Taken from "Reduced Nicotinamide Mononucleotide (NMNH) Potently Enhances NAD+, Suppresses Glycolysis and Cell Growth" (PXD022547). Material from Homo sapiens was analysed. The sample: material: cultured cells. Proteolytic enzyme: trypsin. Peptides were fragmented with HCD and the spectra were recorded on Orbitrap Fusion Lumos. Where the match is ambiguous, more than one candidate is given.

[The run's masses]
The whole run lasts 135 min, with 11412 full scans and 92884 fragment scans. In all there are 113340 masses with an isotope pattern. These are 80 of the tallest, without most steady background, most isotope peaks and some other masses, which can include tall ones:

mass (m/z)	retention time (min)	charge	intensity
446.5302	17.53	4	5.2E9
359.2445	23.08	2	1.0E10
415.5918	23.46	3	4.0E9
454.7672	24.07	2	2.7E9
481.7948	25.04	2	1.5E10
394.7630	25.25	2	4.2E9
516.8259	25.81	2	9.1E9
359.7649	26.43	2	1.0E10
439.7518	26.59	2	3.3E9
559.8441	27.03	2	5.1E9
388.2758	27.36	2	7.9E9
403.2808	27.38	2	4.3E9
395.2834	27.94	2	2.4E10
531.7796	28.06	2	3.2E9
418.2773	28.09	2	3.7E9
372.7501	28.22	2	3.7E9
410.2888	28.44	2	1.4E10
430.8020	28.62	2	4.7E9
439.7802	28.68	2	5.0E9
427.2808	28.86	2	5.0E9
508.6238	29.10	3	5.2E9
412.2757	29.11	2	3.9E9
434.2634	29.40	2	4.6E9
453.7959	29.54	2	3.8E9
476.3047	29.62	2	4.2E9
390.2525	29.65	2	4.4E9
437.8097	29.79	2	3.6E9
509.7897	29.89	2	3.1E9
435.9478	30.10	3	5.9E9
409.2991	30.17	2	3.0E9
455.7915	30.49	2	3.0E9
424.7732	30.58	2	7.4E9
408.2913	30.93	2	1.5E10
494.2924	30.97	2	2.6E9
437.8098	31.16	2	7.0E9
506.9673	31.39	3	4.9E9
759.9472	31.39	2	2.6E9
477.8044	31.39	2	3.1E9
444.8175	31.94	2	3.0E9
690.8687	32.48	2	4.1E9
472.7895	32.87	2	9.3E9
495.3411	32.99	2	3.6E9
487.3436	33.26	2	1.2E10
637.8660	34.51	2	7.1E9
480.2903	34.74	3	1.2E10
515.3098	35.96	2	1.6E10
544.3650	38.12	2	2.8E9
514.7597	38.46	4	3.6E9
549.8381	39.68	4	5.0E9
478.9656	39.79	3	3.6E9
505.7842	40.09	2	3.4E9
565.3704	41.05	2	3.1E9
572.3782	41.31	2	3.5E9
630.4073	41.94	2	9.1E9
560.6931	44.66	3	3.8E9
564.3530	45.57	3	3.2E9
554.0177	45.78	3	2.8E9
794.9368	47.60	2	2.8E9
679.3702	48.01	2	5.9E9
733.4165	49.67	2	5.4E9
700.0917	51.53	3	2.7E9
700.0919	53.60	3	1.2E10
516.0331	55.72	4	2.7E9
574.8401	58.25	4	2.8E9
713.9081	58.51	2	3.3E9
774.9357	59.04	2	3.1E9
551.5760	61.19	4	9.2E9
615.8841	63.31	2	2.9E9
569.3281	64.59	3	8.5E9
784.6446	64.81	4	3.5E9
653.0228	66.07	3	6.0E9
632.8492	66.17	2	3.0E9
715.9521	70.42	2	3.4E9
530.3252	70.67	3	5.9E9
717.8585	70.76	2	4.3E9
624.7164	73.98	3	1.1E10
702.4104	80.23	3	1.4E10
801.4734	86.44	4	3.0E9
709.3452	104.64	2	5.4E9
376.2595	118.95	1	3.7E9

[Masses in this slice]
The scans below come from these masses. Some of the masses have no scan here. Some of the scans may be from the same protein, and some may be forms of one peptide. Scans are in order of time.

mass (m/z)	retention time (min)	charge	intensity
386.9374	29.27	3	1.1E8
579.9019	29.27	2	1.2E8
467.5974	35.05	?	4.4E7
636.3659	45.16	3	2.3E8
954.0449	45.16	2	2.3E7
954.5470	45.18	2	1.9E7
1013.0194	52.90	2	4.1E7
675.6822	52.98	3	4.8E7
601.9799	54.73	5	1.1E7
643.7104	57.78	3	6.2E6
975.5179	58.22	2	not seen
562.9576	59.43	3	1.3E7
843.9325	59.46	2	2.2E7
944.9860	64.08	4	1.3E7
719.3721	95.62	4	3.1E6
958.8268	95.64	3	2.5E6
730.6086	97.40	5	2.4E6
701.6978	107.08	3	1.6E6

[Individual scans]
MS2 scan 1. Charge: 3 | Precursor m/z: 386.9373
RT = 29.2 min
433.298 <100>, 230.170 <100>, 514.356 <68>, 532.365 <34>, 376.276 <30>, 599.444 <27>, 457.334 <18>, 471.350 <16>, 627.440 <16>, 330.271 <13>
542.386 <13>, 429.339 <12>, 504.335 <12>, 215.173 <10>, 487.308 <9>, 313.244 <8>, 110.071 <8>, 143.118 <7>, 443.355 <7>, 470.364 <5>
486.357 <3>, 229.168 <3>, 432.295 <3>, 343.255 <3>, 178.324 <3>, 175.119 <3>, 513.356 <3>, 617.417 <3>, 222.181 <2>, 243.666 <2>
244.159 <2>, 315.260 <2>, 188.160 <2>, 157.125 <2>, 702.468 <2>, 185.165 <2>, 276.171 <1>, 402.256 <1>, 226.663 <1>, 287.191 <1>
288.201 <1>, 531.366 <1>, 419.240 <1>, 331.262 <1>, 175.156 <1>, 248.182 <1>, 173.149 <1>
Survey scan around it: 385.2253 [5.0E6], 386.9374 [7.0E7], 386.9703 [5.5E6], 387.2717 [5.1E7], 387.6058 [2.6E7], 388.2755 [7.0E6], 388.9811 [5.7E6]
Peak identities: 376.276 [y(1) +K(tmt)], 433.298 [y(2) +G], 532.365 [y(3) +V], 702.468 [y(5) +GI], 457.334 [b(2) +K(tmt)V], 229.168 [b(2)^2+], 514.356 [b(3) +G], 627.440 [b(4) +I], 330.271 [a(1)], 429.339 [a(2)], 486.357 [a(3)], 599.444 [a(4)], 230.170 [whole tag]
Candidate sequences:
1) K(tmt)VGIVGK(tmt)	more likely than not, 65%
Source protein: Large ribosomal subunit protein eL43 (RPL37A, P61513), if the peptide is right

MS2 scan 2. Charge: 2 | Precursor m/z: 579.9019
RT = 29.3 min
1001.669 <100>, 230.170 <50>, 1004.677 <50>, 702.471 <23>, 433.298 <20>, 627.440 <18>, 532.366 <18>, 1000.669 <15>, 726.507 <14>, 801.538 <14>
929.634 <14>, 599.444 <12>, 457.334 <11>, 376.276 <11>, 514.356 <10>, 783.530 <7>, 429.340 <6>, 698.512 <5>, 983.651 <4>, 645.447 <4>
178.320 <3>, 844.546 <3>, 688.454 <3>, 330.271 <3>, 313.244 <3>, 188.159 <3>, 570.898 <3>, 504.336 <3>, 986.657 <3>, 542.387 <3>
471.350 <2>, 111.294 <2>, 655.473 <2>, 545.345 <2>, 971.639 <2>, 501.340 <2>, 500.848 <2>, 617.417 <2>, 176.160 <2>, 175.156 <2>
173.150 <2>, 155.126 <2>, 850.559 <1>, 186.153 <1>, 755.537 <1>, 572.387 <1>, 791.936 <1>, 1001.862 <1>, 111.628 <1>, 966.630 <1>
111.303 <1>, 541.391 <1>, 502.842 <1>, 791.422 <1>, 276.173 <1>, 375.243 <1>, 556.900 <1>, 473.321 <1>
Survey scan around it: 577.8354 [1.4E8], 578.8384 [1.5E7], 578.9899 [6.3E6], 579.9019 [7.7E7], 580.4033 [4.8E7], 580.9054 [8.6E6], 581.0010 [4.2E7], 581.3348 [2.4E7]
Peak identities: 376.276 [y(1) +K(tmt)], 433.298 [y(2) +G], 532.366 [y(3) +V], 645.447 [y(4) +I], 702.471 [y(5) +G], 801.538 [y(6) +V], 457.334 [b(2) +K(tmt)V], 514.356 [b(3) +G], 627.440 [b(4) +I], 726.507 [b(5) +V], 783.530 [b(6) +G], 330.271 [a(1)], 429.340 [a(2)], 599.444 [a(4)], 698.512 [a(5)], 755.537 [a(6)], 570.898 [prec-18^2+], 230.170 [whole tag]
Candidate sequences:
1) K(tmt)VGIVGK(tmt)	about even, 60%
2) (tmt)-KVGIVGK(tmt)	less likely, 25%
Positional isomers that this scan does not fully resolve.
Source protein: Large ribosomal subunit protein eL43 (RPL37A, P61513)

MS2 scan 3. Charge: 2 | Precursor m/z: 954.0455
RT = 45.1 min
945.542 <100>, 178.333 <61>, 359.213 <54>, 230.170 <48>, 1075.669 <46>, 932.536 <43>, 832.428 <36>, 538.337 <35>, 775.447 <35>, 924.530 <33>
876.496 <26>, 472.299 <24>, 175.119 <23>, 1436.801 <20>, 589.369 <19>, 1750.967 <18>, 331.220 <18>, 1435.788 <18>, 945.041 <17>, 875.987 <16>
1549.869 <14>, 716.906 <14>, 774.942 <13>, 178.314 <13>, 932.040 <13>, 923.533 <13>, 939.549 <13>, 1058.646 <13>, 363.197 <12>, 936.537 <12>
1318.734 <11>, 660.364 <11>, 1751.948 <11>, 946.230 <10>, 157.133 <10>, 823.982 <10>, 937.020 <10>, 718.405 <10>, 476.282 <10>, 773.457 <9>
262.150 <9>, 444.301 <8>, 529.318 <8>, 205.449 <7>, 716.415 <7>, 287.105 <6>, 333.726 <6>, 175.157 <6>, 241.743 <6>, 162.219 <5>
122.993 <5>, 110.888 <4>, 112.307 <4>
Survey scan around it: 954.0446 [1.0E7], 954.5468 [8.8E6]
Peak identities: 175.119 [y(1) +R], 262.150 [y(2) +S], 363.197 [y(3) +T], 476.282 [y(4) +L], 589.369 [y(5) +I], 718.405 [y(6) +E], 1075.669 [y(7) +K(tmt)], 538.337 [y(7)^2+], 1435.788 [y(11)], 774.942 [y(12)^2+ +I], 359.213 [b(1) +(tmt)-E], 472.299 [b(2) +I], 529.318 [b(3) +G], 832.428 [b(6) +TSD], 1318.734 [b(8) +K(tmt)E], 716.415 [b(9)^2+ +I], 1058.646 [y(7)-17], 331.220 [a(1)], 444.301 [a(2)], 945.041 [prec-18^2+], 945.542 [prec-17^2+], 230.170 [whole tag], 1436.801 [y(11) M+1]
Candidate sequences:
1) (tmt)-EIGTSDK(tmt)EILTSR	almost certain, 99%
Source protein: Polyribonucleotide nucleotidyltransferase 1, mitochondrial (PNPT1, Q8TCS8)

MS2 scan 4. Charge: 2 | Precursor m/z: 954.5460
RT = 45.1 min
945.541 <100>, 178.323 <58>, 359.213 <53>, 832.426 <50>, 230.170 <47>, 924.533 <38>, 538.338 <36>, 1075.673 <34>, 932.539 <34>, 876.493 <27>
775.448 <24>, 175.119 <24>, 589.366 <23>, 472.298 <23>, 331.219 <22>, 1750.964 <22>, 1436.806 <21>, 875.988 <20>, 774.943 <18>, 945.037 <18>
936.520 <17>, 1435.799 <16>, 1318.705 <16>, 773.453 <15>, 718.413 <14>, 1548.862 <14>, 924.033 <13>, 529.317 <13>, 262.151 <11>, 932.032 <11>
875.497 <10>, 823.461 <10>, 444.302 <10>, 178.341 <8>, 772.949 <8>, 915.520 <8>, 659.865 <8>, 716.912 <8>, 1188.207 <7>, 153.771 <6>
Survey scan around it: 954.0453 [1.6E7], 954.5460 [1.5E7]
Peak identities: 175.119 [y(1) +R], 262.151 [y(2) +S], 589.366 [y(5) +ILT], 718.413 [y(6) +E], 1075.673 [y(7) +K(tmt)], 538.338 [y(7)^2+], 1435.799 [y(11)], 1548.862 [y(12) +I], 774.943 [y(12)^2+], 359.213 [b(1) +(tmt)-E], 472.298 [b(2) +I], 529.317 [b(3) +G], 832.426 [b(6) +TSD], 659.865 [b(8)^2+ +K(tmt)E], 772.949 [b(10)^2+ +IL], 331.219 [a(1)], 444.302 [a(2)], 945.037 [prec-18^2+], 945.541 [prec-17^2+], 230.170 [whole tag], 773.453 [b(10)^2+ M+1], 775.448 [y(12)^2+ M+1], 1436.806 [y(11) M+1]
Candidate sequences:
1) (tmt)-EIGTSDK(tmt)EILTSR with an M+1 precursor	almost certain, 99%
Source protein: Polyribonucleotide nucleotidyltransferase 1, mitochondrial (PNPT1, Q8TCS8)

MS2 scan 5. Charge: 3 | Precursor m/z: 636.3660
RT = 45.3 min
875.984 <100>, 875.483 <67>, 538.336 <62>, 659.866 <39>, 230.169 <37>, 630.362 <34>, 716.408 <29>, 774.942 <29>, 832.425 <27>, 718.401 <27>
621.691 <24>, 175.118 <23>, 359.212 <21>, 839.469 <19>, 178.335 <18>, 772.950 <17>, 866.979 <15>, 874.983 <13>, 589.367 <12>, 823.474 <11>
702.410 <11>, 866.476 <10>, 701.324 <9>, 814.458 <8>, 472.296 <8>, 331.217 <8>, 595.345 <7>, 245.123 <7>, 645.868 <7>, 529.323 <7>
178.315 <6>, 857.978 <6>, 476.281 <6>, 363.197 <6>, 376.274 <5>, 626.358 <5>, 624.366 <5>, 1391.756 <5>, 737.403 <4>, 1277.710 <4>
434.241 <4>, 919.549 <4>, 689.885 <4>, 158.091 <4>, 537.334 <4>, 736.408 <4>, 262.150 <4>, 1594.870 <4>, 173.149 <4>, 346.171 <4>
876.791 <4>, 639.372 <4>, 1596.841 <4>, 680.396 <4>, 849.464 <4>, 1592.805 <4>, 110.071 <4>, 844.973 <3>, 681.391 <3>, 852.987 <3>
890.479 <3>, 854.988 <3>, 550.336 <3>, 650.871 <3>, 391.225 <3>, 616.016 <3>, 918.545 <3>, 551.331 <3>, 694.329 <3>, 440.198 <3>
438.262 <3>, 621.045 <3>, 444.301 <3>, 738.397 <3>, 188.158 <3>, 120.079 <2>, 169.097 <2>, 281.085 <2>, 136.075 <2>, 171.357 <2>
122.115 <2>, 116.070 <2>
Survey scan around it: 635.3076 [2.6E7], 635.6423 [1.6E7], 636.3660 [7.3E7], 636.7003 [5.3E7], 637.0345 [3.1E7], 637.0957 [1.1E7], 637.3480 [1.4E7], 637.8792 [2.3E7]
Same neutral mass as scan 3, at another charge and at about the same time. The peaks in common include that scan's y(1), y(2), y(3), y(4), y(5), y(6), y(7)^2+ and y(12)^2+.
Peak identities: 175.118 [y(1) +R], 262.150 [y(2) +S], 363.197 [y(3) +T], 476.281 [y(4) +L], 589.367 [y(5) +I], 718.401 [y(6) +E], 538.336 [y(7)^2+ +K(tmt)], 639.372 [y(9)^2+ +SD], 689.885 [y(10)^2+ +T], 774.942 [y(12)^2+ +IG], 359.212 [b(1) +(tmt)-E], 472.296 [b(2) +I], 529.323 [b(3) +G], 630.362 [b(4) +T], 832.425 [b(6) +SD], 595.345 [b(7)^2+ +K(tmt)], 659.866 [b(8)^2+ +E], 716.408 [b(9)^2+ +I], 772.950 [b(10)^2+ +L], 823.474 [b(11)^2+ +T], 158.091 [y(1)-17], 245.123 [y(2)-17], 346.171 [y(3)-17], 857.978 [b(12)-18^2+], 331.217 [a(1)], 444.301 [a(2)], 230.169 [whole tag]
Candidate sequences:
1) (tmt)-EIGTSDK(tmt)EILTSR	almost certain, 99%
Source protein: Polyribonucleotide nucleotidyltransferase 1, mitochondrial (PNPT1, Q8TCS8)

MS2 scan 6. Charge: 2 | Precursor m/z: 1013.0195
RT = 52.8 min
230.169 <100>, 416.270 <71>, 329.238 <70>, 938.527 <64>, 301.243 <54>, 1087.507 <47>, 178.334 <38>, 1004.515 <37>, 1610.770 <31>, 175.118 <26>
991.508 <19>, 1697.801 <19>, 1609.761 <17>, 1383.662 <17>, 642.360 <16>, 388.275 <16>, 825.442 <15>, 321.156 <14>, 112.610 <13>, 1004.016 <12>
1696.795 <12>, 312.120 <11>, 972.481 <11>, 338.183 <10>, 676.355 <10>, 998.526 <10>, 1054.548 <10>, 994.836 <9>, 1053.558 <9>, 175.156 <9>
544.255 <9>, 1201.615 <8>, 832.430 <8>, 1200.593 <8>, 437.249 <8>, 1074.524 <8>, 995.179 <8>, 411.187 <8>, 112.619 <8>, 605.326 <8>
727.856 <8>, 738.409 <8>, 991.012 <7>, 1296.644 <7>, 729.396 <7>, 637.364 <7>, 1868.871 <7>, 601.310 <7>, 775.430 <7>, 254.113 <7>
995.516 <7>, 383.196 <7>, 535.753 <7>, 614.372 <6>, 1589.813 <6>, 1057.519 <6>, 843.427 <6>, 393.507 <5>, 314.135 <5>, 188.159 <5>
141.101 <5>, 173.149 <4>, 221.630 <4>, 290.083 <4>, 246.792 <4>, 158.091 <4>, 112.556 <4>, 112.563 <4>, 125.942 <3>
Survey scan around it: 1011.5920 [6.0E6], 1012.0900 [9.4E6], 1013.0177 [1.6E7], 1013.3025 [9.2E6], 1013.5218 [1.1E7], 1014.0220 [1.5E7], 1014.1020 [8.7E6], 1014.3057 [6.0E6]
Peak identities: 175.118 [y(1) +R], 338.183 [y(2) +Y], 437.249 [y(3) +V], 637.364 [y(5) +TV], 738.409 [y(6) +T], 825.442 [y(7) +S], 938.527 [y(8) +I], 1053.558 [y(9) +D], 1296.644 [y(11) +NE], 1383.662 [y(12) +S], 1609.761 [y(14) +PE], 1696.795 [y(15) +S], 329.238 [b(1) +(tmt)-V], 416.270 [b(2) +S], 642.360 [b(4) +PE], 729.396 [b(5) +S], 843.427 [b(6) +N], 972.481 [b(7) +E], 1087.507 [b(8) +D], 1200.593 [b(9) +I], 158.091 [y(1)-17], 321.156 [y(2)-17], 301.243 [a(1)], 388.275 [a(2)], 614.372 [a(4)], 1004.016 [prec-18^2+], 1004.515 [prec-17^2+], 314.135 [int(SPE)], 230.169 [whole tag], 1610.770 [y(14) M+1], 1697.801 [y(15) M+1]
Candidate sequences:
1) (tmt)-VSPESNEDISTTVVYR	almost certain, 99%
Source protein: Isoform 3 of Glutaminase kidney isoform, mitochondrial (GLS, O94925-3)

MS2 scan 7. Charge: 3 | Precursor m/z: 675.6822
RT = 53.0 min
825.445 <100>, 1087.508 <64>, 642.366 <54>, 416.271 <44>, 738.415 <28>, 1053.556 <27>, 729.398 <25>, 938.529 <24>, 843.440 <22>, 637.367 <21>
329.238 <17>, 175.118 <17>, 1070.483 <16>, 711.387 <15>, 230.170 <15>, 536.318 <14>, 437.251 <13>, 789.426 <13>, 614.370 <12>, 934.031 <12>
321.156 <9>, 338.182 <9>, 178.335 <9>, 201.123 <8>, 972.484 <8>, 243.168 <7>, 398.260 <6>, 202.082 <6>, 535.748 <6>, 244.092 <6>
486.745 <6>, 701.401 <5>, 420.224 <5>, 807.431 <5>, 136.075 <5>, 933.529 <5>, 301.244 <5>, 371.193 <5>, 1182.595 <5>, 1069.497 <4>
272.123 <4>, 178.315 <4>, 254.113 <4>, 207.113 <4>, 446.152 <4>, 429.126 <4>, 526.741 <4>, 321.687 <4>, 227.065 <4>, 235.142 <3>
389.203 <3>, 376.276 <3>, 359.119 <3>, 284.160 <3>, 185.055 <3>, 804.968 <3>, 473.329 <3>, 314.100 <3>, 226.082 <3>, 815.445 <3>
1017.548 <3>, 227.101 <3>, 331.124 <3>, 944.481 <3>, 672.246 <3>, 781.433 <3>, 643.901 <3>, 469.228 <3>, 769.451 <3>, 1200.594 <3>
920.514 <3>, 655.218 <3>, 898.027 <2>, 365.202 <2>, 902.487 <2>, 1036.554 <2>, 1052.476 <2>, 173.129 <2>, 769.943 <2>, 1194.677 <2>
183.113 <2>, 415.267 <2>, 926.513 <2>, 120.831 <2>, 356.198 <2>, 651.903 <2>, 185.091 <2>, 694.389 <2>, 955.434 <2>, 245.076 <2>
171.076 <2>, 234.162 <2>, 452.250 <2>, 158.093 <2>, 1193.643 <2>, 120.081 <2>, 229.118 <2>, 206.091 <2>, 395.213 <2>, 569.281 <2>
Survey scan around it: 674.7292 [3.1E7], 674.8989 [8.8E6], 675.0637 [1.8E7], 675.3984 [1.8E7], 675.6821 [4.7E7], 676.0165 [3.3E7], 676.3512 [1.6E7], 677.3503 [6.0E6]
Same neutral mass as scan 6, at another charge and at about the same time. Shared peaks include that scan's y(1), y(2), y(3), y(5), y(6), y(7), y(8) and y(9).
Peak identities: 175.118 [y(1) +R], 338.182 [y(2) +Y], 437.251 [y(3) +V], 536.318 [y(4) +V], 637.367 [y(5) +T], 738.415 [y(6) +T], 825.445 [y(7) +S], 938.529 [y(8) +I], 1053.556 [y(9) +D], 1182.595 [y(10) +E], 329.238 [b(1) +(tmt)-V], 416.271 [b(2) +S], 642.366 [b(4) +PE], 729.398 [b(5) +S], 843.440 [b(6) +N], 972.484 [b(7) +E], 1087.508 [b(8) +D], 1200.594 [b(9) +I], 158.093 [y(1)-17], 321.156 [y(2)-17], 420.224 [y(3)-17], 807.431 [y(7)-18], 920.514 [y(8)-18], 398.260 [b(2)-18], 711.387 [b(5)-18], 1069.497 [b(8)-18], 1070.483 [b(8)-17], 301.244 [a(1)], 614.370 [a(4)], 701.401 [a(5)], 815.445 [a(6)], 944.481 [a(7)], 173.129 [int(IS-28)], 183.113 [int(IS-18)], 185.091 [int(SP)], 201.123 [int(IS)], 202.082 [int(SN)], 226.082 [int(NE-18)], 227.065 [int(ED-18)], 227.101 [int(PE)], 229.118 [int(DI)], 244.092 [int(NE)], 245.076 [int(ED)], 331.124 [int(ESN)], 359.119 [int(NED)], 389.203 [int(STTV)], 446.152 [int(SNED)], 672.246 [int(PESNED)], 136.075 [Imm-Y], 230.170 [whole tag]
Candidate sequences:
1) (tmt)-VSPESNEDISTTVVYR	almost certain, 99%
Source protein: Isoform 3 of Glutaminase kidney isoform, mitochondrial (GLS, O94925-3)

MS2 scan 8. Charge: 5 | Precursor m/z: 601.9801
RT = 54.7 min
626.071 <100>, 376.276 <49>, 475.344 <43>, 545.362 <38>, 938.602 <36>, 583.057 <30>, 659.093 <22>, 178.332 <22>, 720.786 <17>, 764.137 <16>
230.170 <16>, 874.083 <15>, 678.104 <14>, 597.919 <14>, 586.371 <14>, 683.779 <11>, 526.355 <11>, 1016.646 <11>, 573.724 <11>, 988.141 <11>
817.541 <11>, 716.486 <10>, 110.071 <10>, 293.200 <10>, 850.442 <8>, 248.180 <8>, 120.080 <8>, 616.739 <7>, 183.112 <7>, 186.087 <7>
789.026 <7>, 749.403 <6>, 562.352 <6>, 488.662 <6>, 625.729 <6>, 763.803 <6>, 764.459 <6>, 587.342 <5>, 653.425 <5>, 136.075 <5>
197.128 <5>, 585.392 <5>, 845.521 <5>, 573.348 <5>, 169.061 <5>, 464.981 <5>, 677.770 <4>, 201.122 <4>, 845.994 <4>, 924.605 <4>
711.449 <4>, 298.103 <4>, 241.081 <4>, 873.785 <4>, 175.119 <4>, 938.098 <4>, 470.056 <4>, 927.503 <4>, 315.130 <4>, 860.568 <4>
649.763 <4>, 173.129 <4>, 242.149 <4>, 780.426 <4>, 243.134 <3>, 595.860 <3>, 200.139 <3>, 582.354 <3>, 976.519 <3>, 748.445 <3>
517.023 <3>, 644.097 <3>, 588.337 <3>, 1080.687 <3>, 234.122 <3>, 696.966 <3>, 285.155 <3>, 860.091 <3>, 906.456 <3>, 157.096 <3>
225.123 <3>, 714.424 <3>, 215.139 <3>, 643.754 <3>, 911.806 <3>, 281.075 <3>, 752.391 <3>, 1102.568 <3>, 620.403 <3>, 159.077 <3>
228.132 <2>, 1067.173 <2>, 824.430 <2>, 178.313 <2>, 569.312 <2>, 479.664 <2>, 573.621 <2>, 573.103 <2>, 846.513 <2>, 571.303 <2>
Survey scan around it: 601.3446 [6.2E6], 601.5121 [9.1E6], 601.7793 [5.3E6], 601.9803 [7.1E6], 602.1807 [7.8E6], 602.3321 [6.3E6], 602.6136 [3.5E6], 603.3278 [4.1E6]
Peak identities: 376.276 [y(1) +K(tmt)], 475.344 [y(2) +V], 716.486 [y(4) +IQ], 597.919 [b(4)^2+], 696.966 [b(6)^2+ +PT], 464.981 [b(6)^3+], 488.662 [b(7)^3+ +A], 789.026 [b(8)^2+ +L], 526.355 [b(8)^3+], 817.541 [b(9)^2+ +G], 545.362 [b(9)^3+], 874.083 [b(10)^2+ +L], 583.057 [b(10)^3+], 938.602 [b(11)^2+ +E], 626.071 [b(11)^3+], 988.141 [b(12)^2+ +V], 659.093 [b(12)^3+], 1016.646 [b(13)^2+ +G], 678.104 [b(13)^3+], 1080.687 [b(14)^2+ +Q], 720.786 [b(14)^3+], 763.803 [b(15)^3+ +E], 585.392 [y(3)-18], 586.371 [y(3)-17], 157.096 [int(VG)], 186.087 [int(GQ)], 200.139 [int(QV-28)], 215.139 [int(LE-28)], 225.123 [int(LE-18)], 228.132 [int(QV)], 242.149 [int(IQ)], 243.134 [int(LE)], 285.155 [int(VGQ)], 315.130 [int(GQE)], 110.071 [Imm-H], 230.170 [whole tag], 764.137 [b(15)^3+ M+1]
Candidate sequences:
1) (tmt)-K(tmt)IK(tmt)HPTALGLEVGQEIQVK(tmt) with an M+1 precursor	almost certain, 99%
Source protein: Polyribonucleotide nucleotidyltransferase 1, mitochondrial (PNPT1, Q8TCS8)

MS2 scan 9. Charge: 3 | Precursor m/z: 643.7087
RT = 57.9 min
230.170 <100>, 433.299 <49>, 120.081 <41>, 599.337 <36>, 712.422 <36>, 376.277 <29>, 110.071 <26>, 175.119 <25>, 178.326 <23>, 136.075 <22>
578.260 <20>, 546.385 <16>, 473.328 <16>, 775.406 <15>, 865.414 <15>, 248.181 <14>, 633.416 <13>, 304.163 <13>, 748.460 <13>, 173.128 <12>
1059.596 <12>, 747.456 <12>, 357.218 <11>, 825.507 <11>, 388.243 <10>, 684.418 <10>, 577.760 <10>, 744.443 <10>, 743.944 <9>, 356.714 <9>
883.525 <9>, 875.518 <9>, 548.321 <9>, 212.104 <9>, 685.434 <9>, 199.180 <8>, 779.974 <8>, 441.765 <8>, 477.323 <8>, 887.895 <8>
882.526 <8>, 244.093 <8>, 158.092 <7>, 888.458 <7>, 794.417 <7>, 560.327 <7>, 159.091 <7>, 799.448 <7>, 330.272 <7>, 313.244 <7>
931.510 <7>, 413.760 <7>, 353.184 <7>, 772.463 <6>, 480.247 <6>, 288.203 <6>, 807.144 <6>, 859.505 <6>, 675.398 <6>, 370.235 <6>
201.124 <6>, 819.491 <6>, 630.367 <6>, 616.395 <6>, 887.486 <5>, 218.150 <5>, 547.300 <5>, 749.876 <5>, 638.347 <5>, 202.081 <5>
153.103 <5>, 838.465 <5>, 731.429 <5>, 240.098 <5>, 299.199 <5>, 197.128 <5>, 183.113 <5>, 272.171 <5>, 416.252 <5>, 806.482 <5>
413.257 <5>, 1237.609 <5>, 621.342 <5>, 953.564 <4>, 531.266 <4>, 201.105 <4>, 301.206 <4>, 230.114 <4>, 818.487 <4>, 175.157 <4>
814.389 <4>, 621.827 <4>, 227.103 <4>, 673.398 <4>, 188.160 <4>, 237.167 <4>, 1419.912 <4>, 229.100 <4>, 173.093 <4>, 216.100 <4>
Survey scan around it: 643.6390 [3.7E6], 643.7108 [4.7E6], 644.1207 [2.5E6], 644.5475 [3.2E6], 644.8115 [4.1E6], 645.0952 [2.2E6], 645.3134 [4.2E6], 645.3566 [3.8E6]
Peak identities: 376.277 [y(1) +K(tmt)], 433.299 [y(2) +G], 546.385 [y(3) +L], 633.416 [y(4) +S], 747.456 [y(5) +N], 875.518 [y(7) +GA], 301.206 [b(1) +(tmt)-A], 388.243 [b(2) +S], 599.337 [b(4) +PN], 712.422 [b(5) +L], 825.507 [b(6) +I], 882.526 [b(7) +G], 953.564 [b(8) +A], 616.395 [y(4)-17], 370.235 [b(2)-18], 212.104 [int(GAT-18)], 230.114 [int(GAT)], 230.170 [whole tag]
Candidate sequences:
1) (tmt)-ASPNLIGATGANSLGK(tmt)	almost certain, 99%
Source protein: Myocyte-specific enhancer factor 2A (MEF2A, Q02078)

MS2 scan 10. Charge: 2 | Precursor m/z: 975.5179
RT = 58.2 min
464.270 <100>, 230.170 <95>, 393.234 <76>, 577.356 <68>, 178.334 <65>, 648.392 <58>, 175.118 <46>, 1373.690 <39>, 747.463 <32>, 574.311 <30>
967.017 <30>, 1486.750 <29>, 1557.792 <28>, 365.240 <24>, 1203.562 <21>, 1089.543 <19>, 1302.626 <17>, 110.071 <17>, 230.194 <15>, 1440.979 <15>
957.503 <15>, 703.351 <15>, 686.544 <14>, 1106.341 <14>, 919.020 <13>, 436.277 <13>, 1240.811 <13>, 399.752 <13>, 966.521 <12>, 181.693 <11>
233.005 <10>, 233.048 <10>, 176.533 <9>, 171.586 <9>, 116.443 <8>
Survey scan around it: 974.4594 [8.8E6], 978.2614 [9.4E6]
Peak identities: 175.118 [y(1) +R], 574.311 [y(4) +YVH], 703.351 [y(5) +E], 1089.543 [y(9)], 1203.562 [y(10) +N], 1302.626 [y(11) +V], 1373.690 [y(12) +A], 1486.750 [y(13) +I], 1557.792 [y(14) +A], 393.234 [b(1) +(tmt)-Y], 464.270 [b(2) +A], 577.356 [b(3) +I], 648.392 [b(4) +A], 747.463 [b(5) +V], 365.240 [a(1)], 436.277 [a(2)], 966.521 [prec-18^2+], 967.017 [prec-17^2+], 110.071 [Imm-H], 230.170 [whole tag]
Candidate sequences:
1) (tmt)-YAIAVNDLGTEYVHR	almost certain, 99%
Source protein: Isoform 3 of Glutaminase kidney isoform, mitochondrial (GLS, O94925-3) (or a close relative)

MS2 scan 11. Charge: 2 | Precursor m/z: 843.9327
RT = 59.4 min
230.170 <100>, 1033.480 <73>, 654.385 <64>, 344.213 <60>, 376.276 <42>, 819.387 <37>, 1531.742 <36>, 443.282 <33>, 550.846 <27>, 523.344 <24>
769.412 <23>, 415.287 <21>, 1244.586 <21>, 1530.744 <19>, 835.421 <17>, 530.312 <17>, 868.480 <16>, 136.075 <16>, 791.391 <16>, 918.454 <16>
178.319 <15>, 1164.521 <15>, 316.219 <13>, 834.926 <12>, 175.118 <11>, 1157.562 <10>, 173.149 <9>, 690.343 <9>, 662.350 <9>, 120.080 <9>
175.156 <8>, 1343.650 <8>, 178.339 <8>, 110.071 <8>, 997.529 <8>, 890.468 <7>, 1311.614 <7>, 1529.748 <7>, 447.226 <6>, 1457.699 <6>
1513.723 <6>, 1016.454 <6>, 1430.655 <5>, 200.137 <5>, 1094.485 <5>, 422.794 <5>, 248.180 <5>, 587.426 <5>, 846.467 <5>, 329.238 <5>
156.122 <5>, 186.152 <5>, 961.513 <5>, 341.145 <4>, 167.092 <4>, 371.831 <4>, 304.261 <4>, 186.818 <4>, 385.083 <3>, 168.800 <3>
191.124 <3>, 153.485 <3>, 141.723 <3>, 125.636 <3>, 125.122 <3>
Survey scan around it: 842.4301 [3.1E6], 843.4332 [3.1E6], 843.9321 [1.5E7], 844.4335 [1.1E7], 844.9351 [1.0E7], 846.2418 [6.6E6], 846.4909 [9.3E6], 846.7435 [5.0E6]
Peak identities: 376.276 [y(1) +K(tmt)], 523.344 [y(2) +F], 654.385 [y(3) +M], 769.412 [y(4) +D], 868.480 [y(5) +V], 997.529 [y(6) +E], 1157.562 [y(7) +C(cam)], 1244.586 [y(8) +S], 1343.650 [y(9) +V], 344.213 [b(1) +(tmt)-N], 443.282 [b(2) +V], 530.312 [b(3) +S], 690.343 [b(4) +C(cam)], 819.387 [b(5) +E], 918.454 [b(6) +V], 1033.480 [b(7) +D], 1164.521 [b(8) +M], 1016.454 [b(7)-17], 316.219 [a(1)], 415.287 [a(2)], 662.350 [a(4)], 791.391 [a(5)], 834.926 [prec-18^2+], 835.421 [prec-17^2+], 120.080 [Imm-F], 230.170 [whole tag]
Candidate sequences:
1) (tmt)-NVSC(cam)EVDMFK(tmt)	almost certain, 99%
Source protein: Polyribonucleotide nucleotidyltransferase 1, mitochondrial (PNPT1, Q8TCS8)

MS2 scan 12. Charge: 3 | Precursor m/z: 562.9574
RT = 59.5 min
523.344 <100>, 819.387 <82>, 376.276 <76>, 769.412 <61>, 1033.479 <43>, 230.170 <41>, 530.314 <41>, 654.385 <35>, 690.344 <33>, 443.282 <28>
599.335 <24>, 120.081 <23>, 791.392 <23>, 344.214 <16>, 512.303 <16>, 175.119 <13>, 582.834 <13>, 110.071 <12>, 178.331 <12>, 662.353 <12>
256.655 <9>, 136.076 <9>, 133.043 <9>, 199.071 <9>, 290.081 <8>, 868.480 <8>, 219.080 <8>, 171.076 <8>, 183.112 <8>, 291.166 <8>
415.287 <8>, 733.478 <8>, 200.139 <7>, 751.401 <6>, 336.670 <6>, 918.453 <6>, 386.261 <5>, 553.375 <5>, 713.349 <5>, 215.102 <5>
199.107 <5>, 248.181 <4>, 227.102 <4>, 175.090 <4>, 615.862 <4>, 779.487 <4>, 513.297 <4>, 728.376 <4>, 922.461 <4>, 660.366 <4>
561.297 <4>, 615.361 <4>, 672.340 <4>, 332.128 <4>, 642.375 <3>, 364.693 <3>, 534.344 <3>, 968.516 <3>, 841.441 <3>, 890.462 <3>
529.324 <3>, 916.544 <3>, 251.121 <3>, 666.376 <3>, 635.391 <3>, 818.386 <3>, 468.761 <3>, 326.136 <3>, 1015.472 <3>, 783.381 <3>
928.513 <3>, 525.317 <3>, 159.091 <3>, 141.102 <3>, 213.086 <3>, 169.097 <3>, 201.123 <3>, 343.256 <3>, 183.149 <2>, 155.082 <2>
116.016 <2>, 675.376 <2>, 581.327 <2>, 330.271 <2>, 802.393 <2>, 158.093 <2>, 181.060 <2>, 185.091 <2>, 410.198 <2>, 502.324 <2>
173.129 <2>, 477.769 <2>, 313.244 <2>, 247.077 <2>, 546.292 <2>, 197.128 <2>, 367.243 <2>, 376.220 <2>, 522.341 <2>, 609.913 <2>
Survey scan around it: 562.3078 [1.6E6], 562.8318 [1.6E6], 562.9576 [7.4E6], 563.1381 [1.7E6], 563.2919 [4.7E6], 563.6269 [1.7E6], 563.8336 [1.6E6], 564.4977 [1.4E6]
Same neutral mass as scan 11, in a different charge state and at about the same time. The peaks in common include scan 11's b(5), b(6), b(7), y(1), y(2), y(3), y(4) and y(5).
Peak identities: 376.276 [y(1) +K(tmt)], 523.344 [y(2) +F], 654.385 [y(3) +M], 769.412 [y(4) +D], 868.480 [y(5) +V], 344.214 [b(1) +(tmt)-N], 443.282 [b(2) +V], 530.314 [b(3) +S], 690.344 [b(4) +C(cam)], 819.387 [b(5) +E], 918.453 [b(6) +V], 1033.479 [b(7) +D], 751.401 [y(4)-18], 512.303 [b(3)-18], 1015.472 [b(7)-18], 415.287 [a(2)], 502.324 [a(3)], 662.353 [a(4)], 791.392 [a(5)], 890.462 [a(6)], 215.102 [int(VD)], 219.080 [int(DM-28)], 247.077 [int(DM)], 290.081 [int(C(cam)E)], 120.081 [Imm-F], 133.043 [Imm-C(cam)], 230.170 [whole tag]
Candidate sequences:
1) (tmt)-NVSC(cam)EVDMFK(tmt)	almost certain, 99%
Source protein: Polyribonucleotide nucleotidyltransferase 1, mitochondrial (PNPT1, Q8TCS8)

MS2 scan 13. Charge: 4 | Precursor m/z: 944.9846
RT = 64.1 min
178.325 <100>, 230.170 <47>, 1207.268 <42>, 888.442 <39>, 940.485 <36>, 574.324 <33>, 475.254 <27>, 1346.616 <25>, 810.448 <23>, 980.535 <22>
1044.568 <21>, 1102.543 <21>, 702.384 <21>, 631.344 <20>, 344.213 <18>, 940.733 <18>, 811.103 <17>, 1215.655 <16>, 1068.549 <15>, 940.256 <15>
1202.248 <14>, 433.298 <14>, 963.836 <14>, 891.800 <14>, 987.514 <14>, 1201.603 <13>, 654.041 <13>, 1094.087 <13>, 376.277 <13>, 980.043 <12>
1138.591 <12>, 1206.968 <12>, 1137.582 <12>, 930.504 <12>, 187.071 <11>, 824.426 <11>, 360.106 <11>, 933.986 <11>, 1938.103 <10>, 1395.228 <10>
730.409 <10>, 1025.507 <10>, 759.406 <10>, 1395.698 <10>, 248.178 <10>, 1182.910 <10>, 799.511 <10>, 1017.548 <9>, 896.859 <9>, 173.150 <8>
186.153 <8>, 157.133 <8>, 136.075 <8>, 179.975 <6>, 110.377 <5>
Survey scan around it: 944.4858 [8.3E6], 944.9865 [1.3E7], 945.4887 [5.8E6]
Peak identities: 376.277 [y(1) +K(tmt)], 433.298 [y(2) +G], 980.043 [y(10)^2+], 1044.568 [y(11)^2+ +E], 1094.087 [y(12)^2+ +V], 810.448 [y(14)^3+ +LE], 891.800 [y(16)^3+ +ED], 344.213 [b(1) +(tmt)-N], 475.254 [b(2) +M], 574.324 [b(3) +V], 631.344 [b(4) +G], 702.384 [b(5) +A], 759.406 [b(6) +G], 888.442 [b(7) +E], 987.514 [b(8) +V], 1102.543 [b(9) +D], 1346.616 [b(11) +ED], 360.106 [int(DED)], 136.075 [Imm-Y], 230.170 [whole tag]
Candidate sequences:
1) (tmt)-NMVGAGEVDEDLEVETK(tmt)EEC(cam)EK(tmt)YGK(tmt) with an M+2 precursor	almost certain, 99%
Source protein: Splicing factor 45 (RBM17, Q96I25)

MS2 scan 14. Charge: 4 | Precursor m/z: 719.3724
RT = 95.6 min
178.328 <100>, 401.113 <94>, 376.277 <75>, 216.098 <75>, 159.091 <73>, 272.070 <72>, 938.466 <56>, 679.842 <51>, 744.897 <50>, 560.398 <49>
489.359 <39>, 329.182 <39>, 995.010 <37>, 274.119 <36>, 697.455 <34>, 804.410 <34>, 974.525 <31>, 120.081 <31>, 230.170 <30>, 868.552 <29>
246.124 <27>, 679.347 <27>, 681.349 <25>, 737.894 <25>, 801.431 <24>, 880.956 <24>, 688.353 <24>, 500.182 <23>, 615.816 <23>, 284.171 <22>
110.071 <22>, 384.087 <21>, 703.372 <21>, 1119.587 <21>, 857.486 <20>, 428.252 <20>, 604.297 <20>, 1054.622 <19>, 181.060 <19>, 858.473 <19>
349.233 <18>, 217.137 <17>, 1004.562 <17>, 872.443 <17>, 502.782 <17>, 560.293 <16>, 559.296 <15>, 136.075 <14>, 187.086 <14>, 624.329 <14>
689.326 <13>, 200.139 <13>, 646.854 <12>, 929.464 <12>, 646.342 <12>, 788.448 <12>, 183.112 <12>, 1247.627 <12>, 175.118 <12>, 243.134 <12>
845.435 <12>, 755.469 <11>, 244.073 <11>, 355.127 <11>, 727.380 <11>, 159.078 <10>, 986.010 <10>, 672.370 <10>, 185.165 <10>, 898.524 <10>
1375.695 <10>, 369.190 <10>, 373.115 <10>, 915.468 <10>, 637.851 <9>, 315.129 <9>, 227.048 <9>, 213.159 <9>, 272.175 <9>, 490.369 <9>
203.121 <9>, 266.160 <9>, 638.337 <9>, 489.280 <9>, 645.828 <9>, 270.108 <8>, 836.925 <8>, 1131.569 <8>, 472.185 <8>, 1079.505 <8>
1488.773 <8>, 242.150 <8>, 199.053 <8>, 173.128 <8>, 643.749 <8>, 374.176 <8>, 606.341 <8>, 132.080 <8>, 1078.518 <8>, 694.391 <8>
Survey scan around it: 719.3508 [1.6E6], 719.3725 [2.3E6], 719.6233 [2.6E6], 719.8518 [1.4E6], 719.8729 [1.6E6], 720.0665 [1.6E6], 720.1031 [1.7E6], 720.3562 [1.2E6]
Peak identities: 376.277 [y(1) +K(tmt)], 489.359 [y(2) +I], 560.398 [y(3) +A], 697.455 [y(4) +H], 349.233 [y(4)^2+], 857.486 [y(5) +C(cam)], 1004.562 [y(6) +F], 502.782 [y(6)^2+], 1119.587 [y(7) +D], 560.293 [y(7)^2+], 1247.627 [y(8) +Q], 624.329 [y(8)^2+], 1375.695 [y(9) +Q], 688.353 [y(9)^2+], 1488.773 [y(10) +L], 744.897 [y(10)^2+], 858.473 [y(12)^2+ +NI], 216.098 [b(2) +SQ], 329.182 [b(3) +I], 428.252 [b(4) +V], 559.296 [b(5) +M], 672.370 [b(6) +L], 801.431 [b(7) +E], 872.443 [b(8) +A], 615.816 [y(8)-17^2+], 679.347 [y(9)-18^2+], 679.842 [y(9)-17^2+], 315.129 [int(AEN)], 374.176 [int(MLE)], 110.071 [Imm-H], 120.081 [Imm-F], 230.170 [whole tag]
Candidate sequences:
1) SQIVMLEASAENILQQDFC(cam)HAIK(tmt)	almost certain, 99%
Source protein: Polyribonucleotide nucleotidyltransferase 1, mitochondrial (PNPT1, Q8TCS8)

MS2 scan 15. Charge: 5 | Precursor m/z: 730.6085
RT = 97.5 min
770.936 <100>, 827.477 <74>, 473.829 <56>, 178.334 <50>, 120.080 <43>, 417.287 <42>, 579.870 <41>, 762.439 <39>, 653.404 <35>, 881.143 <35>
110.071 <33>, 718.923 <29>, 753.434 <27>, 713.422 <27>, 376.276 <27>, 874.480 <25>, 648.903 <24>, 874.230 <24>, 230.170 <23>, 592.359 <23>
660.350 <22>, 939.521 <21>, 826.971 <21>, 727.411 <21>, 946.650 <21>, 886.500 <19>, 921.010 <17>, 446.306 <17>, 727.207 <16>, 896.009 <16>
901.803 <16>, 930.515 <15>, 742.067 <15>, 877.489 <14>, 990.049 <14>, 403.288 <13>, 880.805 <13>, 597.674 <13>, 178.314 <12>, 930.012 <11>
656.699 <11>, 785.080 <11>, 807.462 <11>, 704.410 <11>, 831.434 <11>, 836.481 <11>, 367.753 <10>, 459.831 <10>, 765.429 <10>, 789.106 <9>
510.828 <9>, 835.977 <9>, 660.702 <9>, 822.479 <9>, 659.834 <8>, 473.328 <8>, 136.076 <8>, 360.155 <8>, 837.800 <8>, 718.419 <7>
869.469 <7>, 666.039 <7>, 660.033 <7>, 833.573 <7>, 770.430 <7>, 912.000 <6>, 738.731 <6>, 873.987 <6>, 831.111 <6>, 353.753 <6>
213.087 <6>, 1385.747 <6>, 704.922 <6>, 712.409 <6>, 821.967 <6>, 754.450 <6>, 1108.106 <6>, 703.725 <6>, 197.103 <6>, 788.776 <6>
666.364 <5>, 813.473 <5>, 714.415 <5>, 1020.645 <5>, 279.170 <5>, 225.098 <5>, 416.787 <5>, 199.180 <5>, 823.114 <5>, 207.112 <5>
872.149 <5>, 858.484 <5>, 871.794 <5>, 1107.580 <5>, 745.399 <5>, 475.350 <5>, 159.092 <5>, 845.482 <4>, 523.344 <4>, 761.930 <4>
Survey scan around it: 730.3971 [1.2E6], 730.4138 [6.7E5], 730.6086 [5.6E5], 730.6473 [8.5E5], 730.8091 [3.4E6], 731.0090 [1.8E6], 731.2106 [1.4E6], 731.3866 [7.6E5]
Peak identities: 376.276 [y(1) +K(tmt)], 446.306 [y(4)^2+ +SAK(tmt)], 1020.645 [y(5) +E], 510.828 [y(5)^2+], 592.359 [y(6)^2+ +Y], 648.903 [y(7)^2+ +L], 713.422 [y(8)^2+ +E], 770.936 [y(9)^2+ +D], 827.477 [y(10)^2+ +I], 896.009 [y(11)^2+ +H], 597.674 [y(11)^3+], 939.521 [y(12)^2+ +S], 990.049 [y(13)^2+ +T], 831.111 [y(17)^3+], 901.803 [y(19)^3+ +PD], 367.753 [b(2)^2+ +(tmt)-K(tmt)F], 833.573 [b(3) +V], 417.287 [b(3)^2+], 946.650 [b(4) +I], 473.829 [b(4)^2+], 579.870 [b(6)^2+ +PD], 653.404 [b(7)^2+ +F], 718.923 [b(8)^2+ +M], 762.439 [b(9)^2+ +S], 835.977 [b(10)^2+ +F], 886.500 [b(11)^2+ +T], 930.012 [b(12)^2+ +S], 703.725 [b(14)^3+ +HI], 742.067 [b(15)^3+ +D], 785.080 [b(16)^3+ +E], 704.410 [y(8)-18^2+], 761.930 [y(9)-18^2+], 930.515 [y(12)-18^2+], 753.434 [b(9)-18^2+], 826.971 [b(10)-18^2+], 877.489 [b(11)-18^2+], 921.010 [b(12)-18^2+], 727.207 [prec-17^5+], 197.103 [int(SH-28)], 213.087 [int(PD)], 225.098 [int(SH)], 360.155 [int(PDF)], 110.071 [Imm-H], 120.080 [Imm-F], 136.076 [Imm-Y], 230.170 [whole tag], 727.411 [prec-17^5+ M+1], 836.481 [b(10)^2+ M+1]
Candidate sequences:
1) (tmt)-K(tmt)FVIPDFMSFTSHIDELYESAK(tmt)K(tmt)	almost certain, 99%
Source protein: Isoform 3 of Glutaminase kidney isoform, mitochondrial (GLS, O94925-3) (or a close relative)

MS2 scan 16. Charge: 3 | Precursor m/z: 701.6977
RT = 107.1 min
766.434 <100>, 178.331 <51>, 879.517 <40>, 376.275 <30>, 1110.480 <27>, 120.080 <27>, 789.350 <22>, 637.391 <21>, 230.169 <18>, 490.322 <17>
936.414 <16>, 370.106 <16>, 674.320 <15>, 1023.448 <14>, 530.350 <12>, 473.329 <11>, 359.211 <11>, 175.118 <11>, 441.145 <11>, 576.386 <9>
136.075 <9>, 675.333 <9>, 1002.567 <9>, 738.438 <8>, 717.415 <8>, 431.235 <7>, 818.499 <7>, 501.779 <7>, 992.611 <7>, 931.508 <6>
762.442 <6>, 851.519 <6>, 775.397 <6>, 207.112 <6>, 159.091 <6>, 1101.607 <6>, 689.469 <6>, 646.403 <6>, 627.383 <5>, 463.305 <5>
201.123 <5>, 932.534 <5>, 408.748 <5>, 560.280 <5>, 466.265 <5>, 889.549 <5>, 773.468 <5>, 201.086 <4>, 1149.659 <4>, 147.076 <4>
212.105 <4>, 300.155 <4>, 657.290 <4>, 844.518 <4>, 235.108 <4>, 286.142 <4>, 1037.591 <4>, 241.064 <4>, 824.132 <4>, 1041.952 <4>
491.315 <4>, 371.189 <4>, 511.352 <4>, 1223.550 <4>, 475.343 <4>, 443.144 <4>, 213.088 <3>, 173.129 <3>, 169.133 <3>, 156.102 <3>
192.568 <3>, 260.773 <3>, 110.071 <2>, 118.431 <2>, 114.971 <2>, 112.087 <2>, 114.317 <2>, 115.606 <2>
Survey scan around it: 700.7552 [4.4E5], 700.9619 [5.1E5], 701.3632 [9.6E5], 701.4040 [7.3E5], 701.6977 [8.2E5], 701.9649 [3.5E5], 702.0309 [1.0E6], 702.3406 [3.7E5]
Peak identities: none
Candidate sequences: unidentified

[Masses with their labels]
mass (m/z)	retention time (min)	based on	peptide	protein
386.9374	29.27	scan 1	K(tmt)VGIVGK(tmt) (uncertain)	RPL37A, if the peptide is right
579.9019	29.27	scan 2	K(tmt)VGIVGK(tmt) (site uncertain)	RPL37A
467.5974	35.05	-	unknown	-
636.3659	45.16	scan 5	(tmt)-EIGTSDK(tmt)EILTSR	PNPT1
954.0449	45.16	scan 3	(tmt)-EIGTSDK(tmt)EILTSR	PNPT1
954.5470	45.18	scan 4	(tmt)-EIGTSDK(tmt)EILTSR with an M+1 precursor	PNPT1
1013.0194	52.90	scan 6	(tmt)-VSPESNEDISTTVVYR	GLS
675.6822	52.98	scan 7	(tmt)-VSPESNEDISTTVVYR	GLS
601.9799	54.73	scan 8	(tmt)-K(tmt)IK(tmt)HPTALGLEVGQEIQVK(tmt) with an M+1 precursor	PNPT1
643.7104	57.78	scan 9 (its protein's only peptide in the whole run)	(tmt)-ASPNLIGATGANSLGK(tmt)	MEF2A (rests on one peptide)
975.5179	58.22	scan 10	(tmt)-YAIAVNDLGTEYVHR	GLS (or a close relative)
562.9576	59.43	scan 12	(tmt)-NVSC(cam)EVDMFK(tmt)	PNPT1
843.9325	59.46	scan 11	(tmt)-NVSC(cam)EVDMFK(tmt)	PNPT1
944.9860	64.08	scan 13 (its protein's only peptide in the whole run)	(tmt)-NMVGAGEVDEDLEVETK(tmt)EEC(cam)EK(tmt)YGK(tmt) with an M+2 precursor	RBM17 (rests on one peptide)
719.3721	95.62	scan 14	SQIVMLEASAENILQQDFC(cam)HAIK(tmt)	PNPT1
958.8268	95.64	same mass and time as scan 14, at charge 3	SQIVMLEASAENILQQDFC(cam)HAIK(tmt)	PNPT1
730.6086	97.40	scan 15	(tmt)-K(tmt)FVIPDFMSFTSHIDELYESAK(tmt)K(tmt)	GLS (or a close relative)
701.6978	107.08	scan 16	unknown	-

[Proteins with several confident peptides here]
- Scans 3, 4, 5, 8, 11, 12 and 14: 4 peptides of Polyribonucleotide nucleotidyltransferase 1, mitochondrial (PNPT1, Q8TCS8). These scans cover residues 120-132, 224-246, 369-378 and 716-734 of its 783 residues.
- Scans 6, 7, 10 and 15: 3 peptides of Isoform 3 of Glutaminase kidney isoform, mitochondrial (GLS, O94925-3). These scans cover residues 218-240, 293-307 and 575-590 of its 598 residues. 2 of the peptides could also come from a close relative.